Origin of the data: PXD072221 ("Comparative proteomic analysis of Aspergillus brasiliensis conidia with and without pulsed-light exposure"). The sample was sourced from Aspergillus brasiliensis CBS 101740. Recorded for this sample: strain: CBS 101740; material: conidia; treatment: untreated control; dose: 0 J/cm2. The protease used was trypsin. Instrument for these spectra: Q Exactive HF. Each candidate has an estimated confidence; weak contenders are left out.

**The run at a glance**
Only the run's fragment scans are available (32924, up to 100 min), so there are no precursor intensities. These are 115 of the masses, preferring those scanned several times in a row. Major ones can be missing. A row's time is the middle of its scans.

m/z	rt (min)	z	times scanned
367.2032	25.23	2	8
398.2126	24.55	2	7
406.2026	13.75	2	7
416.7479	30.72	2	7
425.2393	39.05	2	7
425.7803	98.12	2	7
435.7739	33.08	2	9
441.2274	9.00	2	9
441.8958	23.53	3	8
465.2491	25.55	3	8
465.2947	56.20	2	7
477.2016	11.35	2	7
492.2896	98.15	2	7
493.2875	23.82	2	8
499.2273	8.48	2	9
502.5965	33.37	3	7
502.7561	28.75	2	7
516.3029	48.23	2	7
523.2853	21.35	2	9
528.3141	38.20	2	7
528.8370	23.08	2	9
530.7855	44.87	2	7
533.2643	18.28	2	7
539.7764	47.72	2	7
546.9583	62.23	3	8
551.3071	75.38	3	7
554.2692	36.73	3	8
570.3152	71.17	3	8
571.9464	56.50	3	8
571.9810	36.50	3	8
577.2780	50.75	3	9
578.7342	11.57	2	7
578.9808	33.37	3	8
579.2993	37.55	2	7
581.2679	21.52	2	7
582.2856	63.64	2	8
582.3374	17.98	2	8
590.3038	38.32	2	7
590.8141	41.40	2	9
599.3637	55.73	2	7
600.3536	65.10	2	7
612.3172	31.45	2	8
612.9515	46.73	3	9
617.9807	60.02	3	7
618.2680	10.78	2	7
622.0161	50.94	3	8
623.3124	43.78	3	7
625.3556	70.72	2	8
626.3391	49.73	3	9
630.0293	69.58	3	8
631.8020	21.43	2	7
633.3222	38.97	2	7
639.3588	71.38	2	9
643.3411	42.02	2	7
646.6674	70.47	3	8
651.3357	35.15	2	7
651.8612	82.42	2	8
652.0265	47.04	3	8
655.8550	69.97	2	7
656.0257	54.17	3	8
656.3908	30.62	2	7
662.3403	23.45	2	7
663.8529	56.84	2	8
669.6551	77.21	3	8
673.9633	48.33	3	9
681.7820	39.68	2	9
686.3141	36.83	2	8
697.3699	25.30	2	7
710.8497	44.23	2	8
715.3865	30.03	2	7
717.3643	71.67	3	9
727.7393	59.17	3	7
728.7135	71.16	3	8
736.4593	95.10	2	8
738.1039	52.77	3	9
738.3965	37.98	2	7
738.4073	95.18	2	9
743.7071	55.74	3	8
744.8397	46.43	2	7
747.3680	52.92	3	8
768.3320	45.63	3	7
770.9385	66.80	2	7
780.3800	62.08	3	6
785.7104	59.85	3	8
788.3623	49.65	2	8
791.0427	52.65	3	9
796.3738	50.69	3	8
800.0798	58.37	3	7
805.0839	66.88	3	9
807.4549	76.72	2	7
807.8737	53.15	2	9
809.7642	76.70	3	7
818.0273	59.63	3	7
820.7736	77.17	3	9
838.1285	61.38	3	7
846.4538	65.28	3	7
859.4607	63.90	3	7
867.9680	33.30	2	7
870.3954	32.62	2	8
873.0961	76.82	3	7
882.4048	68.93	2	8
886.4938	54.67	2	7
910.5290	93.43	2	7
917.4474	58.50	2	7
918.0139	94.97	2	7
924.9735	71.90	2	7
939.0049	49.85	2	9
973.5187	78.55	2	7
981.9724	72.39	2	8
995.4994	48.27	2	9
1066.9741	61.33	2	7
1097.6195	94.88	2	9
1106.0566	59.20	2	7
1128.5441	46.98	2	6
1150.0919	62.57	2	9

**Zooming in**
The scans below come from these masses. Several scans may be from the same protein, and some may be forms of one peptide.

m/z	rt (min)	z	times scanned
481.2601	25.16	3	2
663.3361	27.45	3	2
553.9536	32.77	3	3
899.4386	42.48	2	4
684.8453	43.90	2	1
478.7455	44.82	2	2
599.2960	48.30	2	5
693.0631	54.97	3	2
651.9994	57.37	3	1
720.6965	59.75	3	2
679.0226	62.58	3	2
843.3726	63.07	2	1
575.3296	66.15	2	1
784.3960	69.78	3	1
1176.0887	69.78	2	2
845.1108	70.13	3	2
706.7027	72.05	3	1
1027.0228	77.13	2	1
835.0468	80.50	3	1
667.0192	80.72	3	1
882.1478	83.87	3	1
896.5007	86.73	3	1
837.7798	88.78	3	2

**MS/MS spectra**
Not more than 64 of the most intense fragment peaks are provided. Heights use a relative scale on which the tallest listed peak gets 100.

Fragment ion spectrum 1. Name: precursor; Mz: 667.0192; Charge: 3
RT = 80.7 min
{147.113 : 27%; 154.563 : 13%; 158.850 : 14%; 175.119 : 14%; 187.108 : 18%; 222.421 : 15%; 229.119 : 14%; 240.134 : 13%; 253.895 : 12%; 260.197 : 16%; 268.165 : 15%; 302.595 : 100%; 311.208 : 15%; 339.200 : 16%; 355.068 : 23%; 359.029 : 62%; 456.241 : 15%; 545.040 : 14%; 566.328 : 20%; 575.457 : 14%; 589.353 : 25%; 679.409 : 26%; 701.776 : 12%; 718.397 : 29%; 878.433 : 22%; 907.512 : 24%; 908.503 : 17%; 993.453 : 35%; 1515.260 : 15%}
Fragment matches: 993.453 = y8, 718.397 = y6, 147.113 = y1, 679.409 = b8, 589.353 = y5, 907.512 = b10, 878.433 = y7, 566.328 = b7, 260.197 = y2, 339.200 = b4, 311.208 = a4, 268.165 = internal-PAV, 240.134 = b3
Peptide: APAVIGGLLDVDC[Carbamidomethyl]EESIIK
Confidence: 99%
Alternative assignments: nothing close

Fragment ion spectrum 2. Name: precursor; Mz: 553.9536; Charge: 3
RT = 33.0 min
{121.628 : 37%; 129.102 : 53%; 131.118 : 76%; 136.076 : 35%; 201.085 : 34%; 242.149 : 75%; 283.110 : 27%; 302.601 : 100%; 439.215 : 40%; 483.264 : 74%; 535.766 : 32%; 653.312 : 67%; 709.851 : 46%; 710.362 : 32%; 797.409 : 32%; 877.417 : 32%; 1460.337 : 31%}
Fragment matches: 242.149 = b2, 483.264 = y4, 653.312 = y11^2+, 709.851 = y12^2+, 439.215 = y7^2+, 201.085 = internal-AE, 877.417 = y7
Peptide: LQIAEIDHQEPNPR
Confidence: 90%
Alternative assignments: nothing close

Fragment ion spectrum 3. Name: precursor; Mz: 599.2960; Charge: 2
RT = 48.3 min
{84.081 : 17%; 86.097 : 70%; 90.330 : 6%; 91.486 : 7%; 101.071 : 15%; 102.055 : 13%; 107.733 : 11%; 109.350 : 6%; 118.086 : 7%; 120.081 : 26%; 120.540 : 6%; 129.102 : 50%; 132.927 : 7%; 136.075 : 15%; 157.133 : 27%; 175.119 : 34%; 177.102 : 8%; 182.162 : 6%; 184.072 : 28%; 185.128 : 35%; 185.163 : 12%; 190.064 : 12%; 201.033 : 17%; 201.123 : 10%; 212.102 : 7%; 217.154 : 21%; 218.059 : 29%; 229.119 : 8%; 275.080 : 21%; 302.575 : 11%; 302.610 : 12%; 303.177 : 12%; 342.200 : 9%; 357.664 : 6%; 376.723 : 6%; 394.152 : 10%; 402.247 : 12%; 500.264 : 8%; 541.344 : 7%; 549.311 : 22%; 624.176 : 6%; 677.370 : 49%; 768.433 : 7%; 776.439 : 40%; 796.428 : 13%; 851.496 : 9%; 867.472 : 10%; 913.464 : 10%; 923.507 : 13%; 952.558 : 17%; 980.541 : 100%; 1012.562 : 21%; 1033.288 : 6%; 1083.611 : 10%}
Fragment matches: 980.541 = y8, 677.370 = y5, 776.439 = y6, 175.119 = y1, 218.059 = b2, 120.081 = immonium F, 549.311 = y4, 275.080 = b3, 101.071 = immonium Q, 923.507 = y7, 190.064 = a2, 303.177 = y2, 402.247 = y3
Peptide: GC[Carbamidomethyl]GFVQFVQR
Confidence: 99%
Alternative assignments: nothing close

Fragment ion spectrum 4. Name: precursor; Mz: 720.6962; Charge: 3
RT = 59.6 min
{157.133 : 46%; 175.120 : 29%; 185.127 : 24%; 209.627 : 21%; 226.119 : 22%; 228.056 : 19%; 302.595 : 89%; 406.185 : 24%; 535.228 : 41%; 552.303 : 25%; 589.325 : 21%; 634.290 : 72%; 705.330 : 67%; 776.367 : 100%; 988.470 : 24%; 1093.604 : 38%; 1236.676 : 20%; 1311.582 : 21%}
Fragment matches: 776.367 = y7, 634.290 = y5, 705.330 = y6, 157.133 = a2, 535.228 = y4, 1093.604 = b10, 175.120 = y1, 406.185 = y3, 988.470 = y17^2+, 185.127 = b2, 1311.582 = y11
Peptide: LATTLVHLEDYQAAVEC[Carbamidomethyl]AR
Confidence: 99%
Alternative assignments: nothing close

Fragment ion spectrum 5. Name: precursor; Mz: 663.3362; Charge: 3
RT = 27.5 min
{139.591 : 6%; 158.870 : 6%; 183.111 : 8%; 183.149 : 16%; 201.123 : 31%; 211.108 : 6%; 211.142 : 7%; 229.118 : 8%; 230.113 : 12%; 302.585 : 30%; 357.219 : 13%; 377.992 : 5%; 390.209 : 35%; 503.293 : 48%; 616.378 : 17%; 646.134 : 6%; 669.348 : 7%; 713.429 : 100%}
Fragment matches: 713.429 = y7, 503.293 = y5, 390.209 = y4, 201.123 = a2, 616.378 = y6, 183.149 = internal-PI-28, 357.219 = y7^2+, 230.113 = internal-TQ, 229.118 = b2, 211.142 = internal-PI, 211.108 = b2-18
Peptide: EVTQKTEEDNTPILGGTR
Confidence: 90%
Alternative assignments: nothing close

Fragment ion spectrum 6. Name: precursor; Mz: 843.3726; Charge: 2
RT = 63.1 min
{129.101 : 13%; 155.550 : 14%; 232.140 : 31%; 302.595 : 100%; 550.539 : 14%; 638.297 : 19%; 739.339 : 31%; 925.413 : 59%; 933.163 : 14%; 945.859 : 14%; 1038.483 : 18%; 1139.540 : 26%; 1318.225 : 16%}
Fragment matches: 925.413 = y8, 232.140 = y2, 739.339 = y7, 1139.540 = y10, 638.297 = y6, 1038.483 = y9
Peptide: SGSDAETLWTGSFDGR
Confidence: 90%
Alternative assignments: nothing close

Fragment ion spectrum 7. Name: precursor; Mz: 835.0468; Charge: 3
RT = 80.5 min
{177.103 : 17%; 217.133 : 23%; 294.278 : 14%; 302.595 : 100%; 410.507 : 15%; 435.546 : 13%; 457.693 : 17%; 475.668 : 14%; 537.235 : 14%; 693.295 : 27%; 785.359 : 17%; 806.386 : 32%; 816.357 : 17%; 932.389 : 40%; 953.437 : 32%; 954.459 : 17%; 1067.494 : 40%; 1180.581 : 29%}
Fragment matches: 1067.494 = y8, 932.389 = b8, 806.386 = y6, 953.437 = y7, 1180.581 = y9, 693.295 = y5, 457.693 = b8-18^2+, 785.359 = b7, 537.235 = b5
Peptide: HGLNDFTM[Oxidation]PFM[Oxidation]INFLC[Carbamidomethyl]EQTR
Confidence: 90%
Alternative assignments: nothing close

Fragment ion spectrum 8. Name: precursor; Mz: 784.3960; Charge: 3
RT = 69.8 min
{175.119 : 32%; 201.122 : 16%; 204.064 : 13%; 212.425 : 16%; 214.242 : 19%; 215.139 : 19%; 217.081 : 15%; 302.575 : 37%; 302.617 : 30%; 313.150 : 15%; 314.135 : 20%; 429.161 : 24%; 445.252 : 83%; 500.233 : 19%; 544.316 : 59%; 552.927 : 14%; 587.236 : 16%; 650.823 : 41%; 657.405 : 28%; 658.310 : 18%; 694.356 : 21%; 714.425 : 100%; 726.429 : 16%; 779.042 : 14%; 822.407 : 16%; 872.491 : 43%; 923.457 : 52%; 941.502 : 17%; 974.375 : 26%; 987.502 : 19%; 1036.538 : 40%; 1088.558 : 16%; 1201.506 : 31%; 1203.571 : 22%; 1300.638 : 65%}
Fragment matches: 714.425 = y7, 445.252 = y4, 1300.638 = y13, 544.316 = y5, 872.491 = y9, 650.823 = y13^2+, 175.119 = y1, 657.405 = y6, 429.161 = internal-PDTD, 1203.571 = y12, 314.135 = internal-PDT, 215.139 = internal-TI, 987.502 = y10, 500.233 = b5-18, 1088.558 = y11, 201.122 = b2
Peptide: ISSETIFTTAPDTDSAGLVGVNR
Confidence: 90%
Alternative assignments: nothing close
Further peaks fit a co-eluting peptide: ESLHDDYNLNIITQTTSMVR, charge 3, m/z 784.05; its peaks: 217.081 = b2, 694.356 = y6, 822.407 = y7, 923.457 = y8, 974.375 = b8, 1036.538 = y9, 1201.506 = b10

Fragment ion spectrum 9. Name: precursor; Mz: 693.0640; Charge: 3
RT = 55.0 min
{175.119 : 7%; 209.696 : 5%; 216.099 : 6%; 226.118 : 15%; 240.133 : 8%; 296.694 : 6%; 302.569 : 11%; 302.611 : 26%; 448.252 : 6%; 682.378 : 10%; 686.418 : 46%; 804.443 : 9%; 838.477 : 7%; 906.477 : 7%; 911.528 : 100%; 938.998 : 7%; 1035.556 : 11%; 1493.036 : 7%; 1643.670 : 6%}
Fragment matches: 911.528 = y8, 686.418 = y6, 226.118 = internal-PQ, 1035.556 = b12-18, 240.133 = internal-PAA, 838.477 = b9, 175.119 = y1, 216.099 = internal-GAS, 448.252 = b10^2+
Peptide: SNKPAAIGVGASLPQPTISLR
Confidence: 90%
Alternative assignments: nothing close

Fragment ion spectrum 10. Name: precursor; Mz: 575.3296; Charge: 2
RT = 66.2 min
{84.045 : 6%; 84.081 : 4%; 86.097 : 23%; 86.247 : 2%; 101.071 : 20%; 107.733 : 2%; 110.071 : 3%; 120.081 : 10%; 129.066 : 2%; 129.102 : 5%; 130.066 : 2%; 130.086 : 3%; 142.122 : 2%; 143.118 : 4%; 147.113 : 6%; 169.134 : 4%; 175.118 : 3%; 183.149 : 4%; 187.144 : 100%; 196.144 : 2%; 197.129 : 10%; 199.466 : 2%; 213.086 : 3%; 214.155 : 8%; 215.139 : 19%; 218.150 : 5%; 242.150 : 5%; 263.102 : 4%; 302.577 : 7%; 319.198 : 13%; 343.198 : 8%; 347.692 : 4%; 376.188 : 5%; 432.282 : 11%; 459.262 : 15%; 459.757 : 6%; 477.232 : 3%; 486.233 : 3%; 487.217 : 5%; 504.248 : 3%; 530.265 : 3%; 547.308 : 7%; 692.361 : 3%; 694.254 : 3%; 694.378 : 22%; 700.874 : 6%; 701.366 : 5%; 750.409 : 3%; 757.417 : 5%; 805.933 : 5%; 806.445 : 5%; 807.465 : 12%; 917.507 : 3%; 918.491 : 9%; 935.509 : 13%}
Fragment matches: 187.144 = a2, 86.097 = immonium L/I, 694.378 = y6, 101.071 = immonium Q, 215.139 = b2, 459.262 = y8-18^2+, 319.198 = y3, 807.465 = y7, 432.282 = y4, 120.081 = immonium F, 197.129 = b2-18, 918.491 = y8-17, 343.198 = b3, 214.155 = internal-IQ-28, 547.308 = y5, 147.113 = y1, 84.045 = immonium Q-17, 242.150 = internal-IQ, 129.102 = y1-18, 218.150 = y2, 376.188 = internal-IFD, 263.102 = internal-FD, 347.692 = y6^2+, 84.081 = immonium K-17, 504.248 = internal-QIFD, 477.232 = internal-FDLT, 130.086 = y1-17, 917.507 = y8-18
Peptide: TIQIFDLTAK
Confidence: 99%
Alternative assignments: nothing close

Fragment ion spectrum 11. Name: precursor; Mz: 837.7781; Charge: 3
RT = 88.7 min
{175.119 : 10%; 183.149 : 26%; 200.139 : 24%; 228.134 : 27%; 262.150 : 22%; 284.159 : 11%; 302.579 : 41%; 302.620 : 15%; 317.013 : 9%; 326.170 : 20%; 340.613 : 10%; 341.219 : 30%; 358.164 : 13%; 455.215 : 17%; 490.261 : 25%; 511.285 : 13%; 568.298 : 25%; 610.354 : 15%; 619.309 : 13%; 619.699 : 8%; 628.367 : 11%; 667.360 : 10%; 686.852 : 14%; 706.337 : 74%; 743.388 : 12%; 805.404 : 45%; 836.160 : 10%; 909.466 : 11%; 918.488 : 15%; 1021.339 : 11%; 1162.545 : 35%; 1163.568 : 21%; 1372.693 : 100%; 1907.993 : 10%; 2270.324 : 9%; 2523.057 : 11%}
Fragment matches: 1372.693 = y12, 706.337 = y6, 805.404 = y7, 341.219 = b3, 228.134 = b2, 568.298 = internal-PIDEL, 490.261 = y4, 200.139 = a2, 262.150 = y2, 326.170 = internal-PID, 455.215 = internal-PIDE, 918.488 = y8, 610.354 = b6-18, 686.852 = y12^2+, 511.285 = b5-18, 619.309 = y5, 743.388 = b7, 284.159 = internal-PSV, 909.466 = b9-18, 628.367 = b6, 175.119 = y1
Peptide: NLLSTVDPSVIPIDELVSEVESR
Confidence: 99%
Alternative assignments: nothing close

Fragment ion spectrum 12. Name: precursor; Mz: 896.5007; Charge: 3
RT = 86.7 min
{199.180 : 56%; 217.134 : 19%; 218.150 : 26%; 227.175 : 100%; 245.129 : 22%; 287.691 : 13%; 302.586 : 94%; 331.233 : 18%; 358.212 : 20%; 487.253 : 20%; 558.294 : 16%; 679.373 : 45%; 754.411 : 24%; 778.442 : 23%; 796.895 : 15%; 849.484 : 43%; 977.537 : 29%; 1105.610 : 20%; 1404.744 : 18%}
Fragment matches: 227.175 = b2, 199.180 = a2, 679.373 = y6, 849.484 = y8, 977.537 = y9, 218.150 = y2, 778.442 = y7, 245.129 = internal-PF, 487.253 = internal-PFLE, 1105.610 = y10, 358.212 = internal-LPF, 217.134 = internal-PF-28, 331.233 = y3, 558.294 = internal-PFLEA
Peptide: LLLPFLEATLATGNQQQAVYNALAK
Confidence: 90%
Alternative assignments: nothing close

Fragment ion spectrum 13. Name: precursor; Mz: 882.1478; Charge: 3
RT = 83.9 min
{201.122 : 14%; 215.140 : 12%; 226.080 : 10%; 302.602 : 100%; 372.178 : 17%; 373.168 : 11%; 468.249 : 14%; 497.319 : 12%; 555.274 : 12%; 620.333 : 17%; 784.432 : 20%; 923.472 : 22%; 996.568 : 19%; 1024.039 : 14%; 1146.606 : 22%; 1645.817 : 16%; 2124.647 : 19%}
Fragment matches: 923.472 = y17^2+, 784.432 = y7, 996.568 = y9, 1645.817 = y15, 468.249 = b5-18, 497.319 = y4, 373.168 = b4
Peptide: SDGLLISLSLSGDLNYLVEGTPKPR
Confidence: 60%
Alternative assignments: nothing close

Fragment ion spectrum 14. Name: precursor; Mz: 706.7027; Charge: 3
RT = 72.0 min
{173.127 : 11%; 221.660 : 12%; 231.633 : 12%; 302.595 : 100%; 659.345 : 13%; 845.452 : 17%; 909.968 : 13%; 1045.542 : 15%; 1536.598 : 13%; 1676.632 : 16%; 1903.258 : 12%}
Fragment matches: 845.452 = y16^2+, 1045.542 = y9, 659.345 = y12^2+, 909.968 = y17^2+
Peptide: DAIETSAISGKSDVVEDLLR
Confidence: 60%
Alternative assignments: nothing close

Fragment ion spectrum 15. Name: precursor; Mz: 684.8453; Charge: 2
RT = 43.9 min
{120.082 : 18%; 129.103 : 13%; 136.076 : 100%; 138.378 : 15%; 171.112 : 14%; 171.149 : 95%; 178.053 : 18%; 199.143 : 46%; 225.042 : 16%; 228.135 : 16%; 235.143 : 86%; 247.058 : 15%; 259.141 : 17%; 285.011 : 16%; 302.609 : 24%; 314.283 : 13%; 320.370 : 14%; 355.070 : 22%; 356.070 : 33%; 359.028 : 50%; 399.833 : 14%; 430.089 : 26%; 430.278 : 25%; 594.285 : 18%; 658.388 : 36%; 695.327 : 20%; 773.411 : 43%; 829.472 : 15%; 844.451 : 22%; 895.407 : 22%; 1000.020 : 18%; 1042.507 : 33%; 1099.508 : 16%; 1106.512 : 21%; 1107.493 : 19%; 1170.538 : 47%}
Fragment matches: 171.149 = a2, 1170.538 = y11, 199.143 = b2, 895.407 = y8, 695.327 = y6, 594.285 = y5, 120.082 = immonium F, 228.135 = internal-VAG, 1099.508 = y10, 129.103 = y1-18
Peptide: VVAGFAETGQFDK
Confidence: 90%
Alternative assignments: nothing close
Further peaks fit a co-eluting peptide: YVDM[Oxidation]ADVEAIAR, charge 2, m/z 684.83; its peaks: 430.278 = y4, 658.388 = y6, 773.411 = y7, 844.451 = y8, 1106.512 = y10

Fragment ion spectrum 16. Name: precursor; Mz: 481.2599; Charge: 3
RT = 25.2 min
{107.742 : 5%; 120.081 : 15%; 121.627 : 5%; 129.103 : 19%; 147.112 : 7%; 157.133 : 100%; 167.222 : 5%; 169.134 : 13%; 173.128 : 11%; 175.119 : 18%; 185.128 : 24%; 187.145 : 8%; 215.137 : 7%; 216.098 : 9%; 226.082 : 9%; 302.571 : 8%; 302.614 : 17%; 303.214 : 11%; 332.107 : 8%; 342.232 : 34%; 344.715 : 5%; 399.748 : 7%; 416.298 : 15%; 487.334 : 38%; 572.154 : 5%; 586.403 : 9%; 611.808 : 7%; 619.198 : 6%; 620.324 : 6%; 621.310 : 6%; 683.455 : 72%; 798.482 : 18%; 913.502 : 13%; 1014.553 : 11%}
Fragment matches: 157.133 = a2, 683.455 = y6, 487.334 = y4, 342.232 = y6^2+, 185.128 = b2, 798.482 = y7, 175.119 = y1, 416.298 = y3, 913.502 = y8, 303.214 = y2, 1014.553 = y9, 216.098 = internal-NT, 586.403 = y5, 332.107 = internal-TDD, 399.748 = y7^2+, 620.324 = y11-18^2+
Peptide: ALENTDDPVAIKR
Confidence: 99%
Alternative assignments: nothing close

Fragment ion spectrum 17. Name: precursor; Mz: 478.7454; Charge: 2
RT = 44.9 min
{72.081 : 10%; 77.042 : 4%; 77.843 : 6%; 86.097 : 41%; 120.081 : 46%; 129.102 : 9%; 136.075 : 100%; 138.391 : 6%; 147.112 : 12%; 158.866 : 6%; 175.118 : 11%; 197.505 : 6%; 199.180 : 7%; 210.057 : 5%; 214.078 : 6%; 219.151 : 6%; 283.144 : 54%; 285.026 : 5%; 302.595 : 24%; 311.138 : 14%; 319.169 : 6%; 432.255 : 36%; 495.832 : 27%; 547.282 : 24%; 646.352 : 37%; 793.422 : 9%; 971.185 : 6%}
Fragment matches: 136.075 = immonium Y, 283.144 = a2, 120.081 = immonium F, 86.097 = immonium L/I, 646.352 = y6, 432.255 = y4, 547.282 = y5, 311.138 = b2, 175.118 = y1, 72.081 = immonium V, 793.422 = y7, 319.169 = y3
Peptide: YFVDIGSR
Confidence: 99%
Alternative assignments: nothing close

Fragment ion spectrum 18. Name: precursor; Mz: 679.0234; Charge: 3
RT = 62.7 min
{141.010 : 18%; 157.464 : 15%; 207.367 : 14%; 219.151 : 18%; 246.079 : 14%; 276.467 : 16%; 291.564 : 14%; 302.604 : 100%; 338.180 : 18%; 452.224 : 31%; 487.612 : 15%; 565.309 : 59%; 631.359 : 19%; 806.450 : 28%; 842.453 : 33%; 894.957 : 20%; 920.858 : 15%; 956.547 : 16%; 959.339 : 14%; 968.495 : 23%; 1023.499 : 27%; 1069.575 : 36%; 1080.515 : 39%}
Fragment matches: 565.309 = y4, 1080.515 = y9, 1069.575 = b10, 842.453 = b7, 452.224 = y3, 806.450 = y6, 1023.499 = y8, 968.495 = y16^2+, 894.957 = y15^2+, 631.359 = b5, 338.180 = y2, 219.151 = a2
Peptide: VFDRLPNLGGC[Carbamidomethyl]QIINYR
Confidence: 99%
Alternative assignments: nothing close

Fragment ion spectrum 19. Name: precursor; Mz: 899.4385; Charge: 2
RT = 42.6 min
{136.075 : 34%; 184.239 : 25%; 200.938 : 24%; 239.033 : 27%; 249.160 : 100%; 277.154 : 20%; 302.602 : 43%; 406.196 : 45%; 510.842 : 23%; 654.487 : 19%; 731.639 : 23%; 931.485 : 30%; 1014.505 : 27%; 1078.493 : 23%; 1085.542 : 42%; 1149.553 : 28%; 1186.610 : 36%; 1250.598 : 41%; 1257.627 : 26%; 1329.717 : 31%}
Fragment matches: 249.160 = a2, 406.196 = b3, 1250.598 = y11, 1186.610 = y11-64, 136.075 = immonium Y, 931.485 = y8, 1149.553 = y10, 277.154 = b2
Peptide: YIEAATAM[Oxidation]GQITEVER
Confidence: 90%
Alternative assignments: nothing close

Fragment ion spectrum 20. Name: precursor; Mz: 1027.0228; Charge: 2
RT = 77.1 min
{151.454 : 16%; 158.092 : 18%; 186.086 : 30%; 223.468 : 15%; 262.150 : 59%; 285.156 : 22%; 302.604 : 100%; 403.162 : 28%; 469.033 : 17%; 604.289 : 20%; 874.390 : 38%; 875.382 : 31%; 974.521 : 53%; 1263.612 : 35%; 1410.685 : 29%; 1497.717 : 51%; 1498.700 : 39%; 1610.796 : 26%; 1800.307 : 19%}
Fragment matches: 262.150 = y2, 974.521 = y10, 1497.717 = y15, 1263.612 = y13, 186.086 = b2, 1410.685 = y14, 1610.796 = y16, 285.156 = b3, 158.092 = a2
Peptide: NAVSALSFSSDGSLLAVGDSR
Confidence: 90%
Alternative assignments: nothing close

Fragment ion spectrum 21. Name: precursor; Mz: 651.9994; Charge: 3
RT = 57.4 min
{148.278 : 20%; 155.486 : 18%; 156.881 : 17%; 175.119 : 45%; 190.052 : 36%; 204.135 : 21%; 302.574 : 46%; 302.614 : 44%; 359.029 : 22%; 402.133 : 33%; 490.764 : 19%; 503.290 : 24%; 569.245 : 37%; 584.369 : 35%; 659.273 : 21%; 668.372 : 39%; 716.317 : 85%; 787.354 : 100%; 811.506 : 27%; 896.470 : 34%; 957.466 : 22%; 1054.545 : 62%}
Fragment matches: 787.354 = y6, 716.317 = y5, 1054.545 = b10, 175.119 = y1, 668.372 = b6, 569.245 = y4, 896.470 = b8, 957.466 = y8, 490.764 = b9-17^2+
Peptide: TLREPAIDTGLAFC[Carbamidomethyl]YAR
Confidence: 99%
Alternative assignments: nothing close

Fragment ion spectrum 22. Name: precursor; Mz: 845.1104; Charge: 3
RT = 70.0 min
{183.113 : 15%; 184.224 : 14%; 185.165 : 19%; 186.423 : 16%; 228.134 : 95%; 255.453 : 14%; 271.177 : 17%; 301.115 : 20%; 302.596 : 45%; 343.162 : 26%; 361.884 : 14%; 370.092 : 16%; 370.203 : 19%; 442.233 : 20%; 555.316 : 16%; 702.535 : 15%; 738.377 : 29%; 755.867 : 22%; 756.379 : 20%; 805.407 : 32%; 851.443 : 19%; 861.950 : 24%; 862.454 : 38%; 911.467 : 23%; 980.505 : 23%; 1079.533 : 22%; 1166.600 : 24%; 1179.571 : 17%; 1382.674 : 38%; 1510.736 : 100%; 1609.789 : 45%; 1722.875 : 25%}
Fragment matches: 1510.736 = y14, 228.134 = b3, 1609.789 = y15, 862.454 = y16^2+ isotope, 1382.674 = y12, 805.407 = y15^2+, 738.377 = y6, 343.162 = internal-NDL, 1722.875 = y16, 1166.600 = y10, 861.950 = y16^2+, 911.467 = y17^2+, 980.505 = y8, 755.867 = y14^2+, 301.115 = internal-AND, 370.203 = b5
Peptide: GVAAANDLVLVGASESVEIYKDGQK
Confidence: 90%
Alternative assignments: nothing close

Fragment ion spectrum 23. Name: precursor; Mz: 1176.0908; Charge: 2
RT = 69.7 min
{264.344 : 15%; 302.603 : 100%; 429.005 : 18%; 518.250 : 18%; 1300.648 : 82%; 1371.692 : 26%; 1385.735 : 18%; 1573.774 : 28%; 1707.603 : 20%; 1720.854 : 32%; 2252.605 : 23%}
Fragment matches: 1300.648 = y13, 1720.854 = y17, 1573.774 = y16, 1371.692 = y14, 518.250 = b5
Peptide: ISSETIFTTAPDTDSAGLVGVNR
Confidence: 60%
Alternative assignments: nothing close

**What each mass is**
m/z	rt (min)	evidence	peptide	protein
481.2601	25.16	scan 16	ALENTDDPVAIKR	Clathrin heavy chain (A0A1L9UI58)
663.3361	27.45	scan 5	EVTQKTEEDNTPILGGTR	Clathrin heavy chain (A0A1L9UI58)
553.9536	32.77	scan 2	LQIAEIDHQEPNPR	Clathrin heavy chain (A0A1L9UI58)
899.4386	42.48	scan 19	YIEAATAM[Oxidation]GQITEVER	Clathrin heavy chain (A0A1L9UI58)
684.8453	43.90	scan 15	VVAGFAETGQFDK	Clathrin heavy chain (A0A1L9UI58)
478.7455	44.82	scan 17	YFVDIGSR	Clathrin heavy chain (A0A1L9UI58)
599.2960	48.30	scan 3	GC[Carbamidomethyl]GFVQFVQR	RRM domain-containing protein (A0A1L9U4K3)
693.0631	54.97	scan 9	SNKPAAIGVGASLPQPTISLR	Glucose-6-phosphate 1-epimerase (A0A1L9UHH0)
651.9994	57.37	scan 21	TLREPAIDTGLAFC[Carbamidomethyl]YAR	Clathrin heavy chain (A0A1L9UI58)
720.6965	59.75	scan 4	LATTLVHLEDYQAAVEC[Carbamidomethyl]AR	Clathrin heavy chain (A0A1L9UI58)
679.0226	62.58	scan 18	VFDRLPNLGGC[Carbamidomethyl]QIINYR	Clathrin heavy chain (A0A1L9UI58)
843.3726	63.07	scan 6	SGSDAETLWTGSFDGR	Integral membrane bound transporter domain-containing protein (A0A1L9UUZ8)
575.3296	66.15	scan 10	TIQIFDLTAK	Clathrin heavy chain (A0A1L9UI58)
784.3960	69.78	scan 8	ISSETIFTTAPDTDSAGLVGVNR	Clathrin heavy chain (A0A1L9UI58)
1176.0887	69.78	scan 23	ISSETIFTTAPDTDSAGLVGVNR (uncertain)	Clathrin heavy chain (A0A1L9UI58), if the peptide is right
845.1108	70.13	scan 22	GVAAANDLVLVGASESVEIYKDGQK	Integral membrane bound transporter domain-containing protein (A0A1L9UUZ8)
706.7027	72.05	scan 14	DAIETSAISGKSDVVEDLLR (uncertain)	Clathrin heavy chain (A0A1L9UI58), if the peptide is right
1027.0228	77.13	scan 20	NAVSALSFSSDGSLLAVGDSR	Integral membrane bound transporter domain-containing protein (A0A1L9UUZ8)
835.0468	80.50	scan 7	HGLNDFTM[Oxidation]PFM[Oxidation]INFLC[Carbamidomethyl]EQTR	Clathrin heavy chain (A0A1L9UI58)
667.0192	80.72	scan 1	APAVIGGLLDVDC[Carbamidomethyl]EESIIK	Clathrin heavy chain (A0A1L9UI58)
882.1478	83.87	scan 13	SDGLLISLSLSGDLNYLVEGTPKPR (uncertain)	Integral membrane bound transporter domain-containing protein (A0A1L9UUZ8), if the peptide is right
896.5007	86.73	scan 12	LLLPFLEATLATGNQQQAVYNALAK	Clathrin heavy chain (A0A1L9UI58)
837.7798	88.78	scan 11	NLLSTVDPSVIPIDELVSEVESR	Clathrin heavy chain (A0A1L9UI58)

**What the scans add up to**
- Scans 1, 2, 4, 5, 7, 8, 10, 11, 12, 15, 16, 17, 18, 19 and 21: 15 peptides of Clathrin heavy chain (ASPBRDRAFT_75887, A0A1L9UI58). These scans cover residues 89-98, 145-161, 232-245, 301-323, 491-503, 630-642, 735-750, 816-857, 862-886, 1168-1184, 1232-1250, 1561-1568, 1594-1613 and 1629-1646 of its 1679 residues. Scans 14 and 23 may belong here too.
- Scans 6, 20 and 22: 3 peptides of Integral membrane bound transporter domain-containing protein (ASPBRDRAFT_117004, A0A1L9UUZ8). These scans cover residues 312-327, 395-419 and 469-489 of its 2004 residues. Scan 13 may belong here too.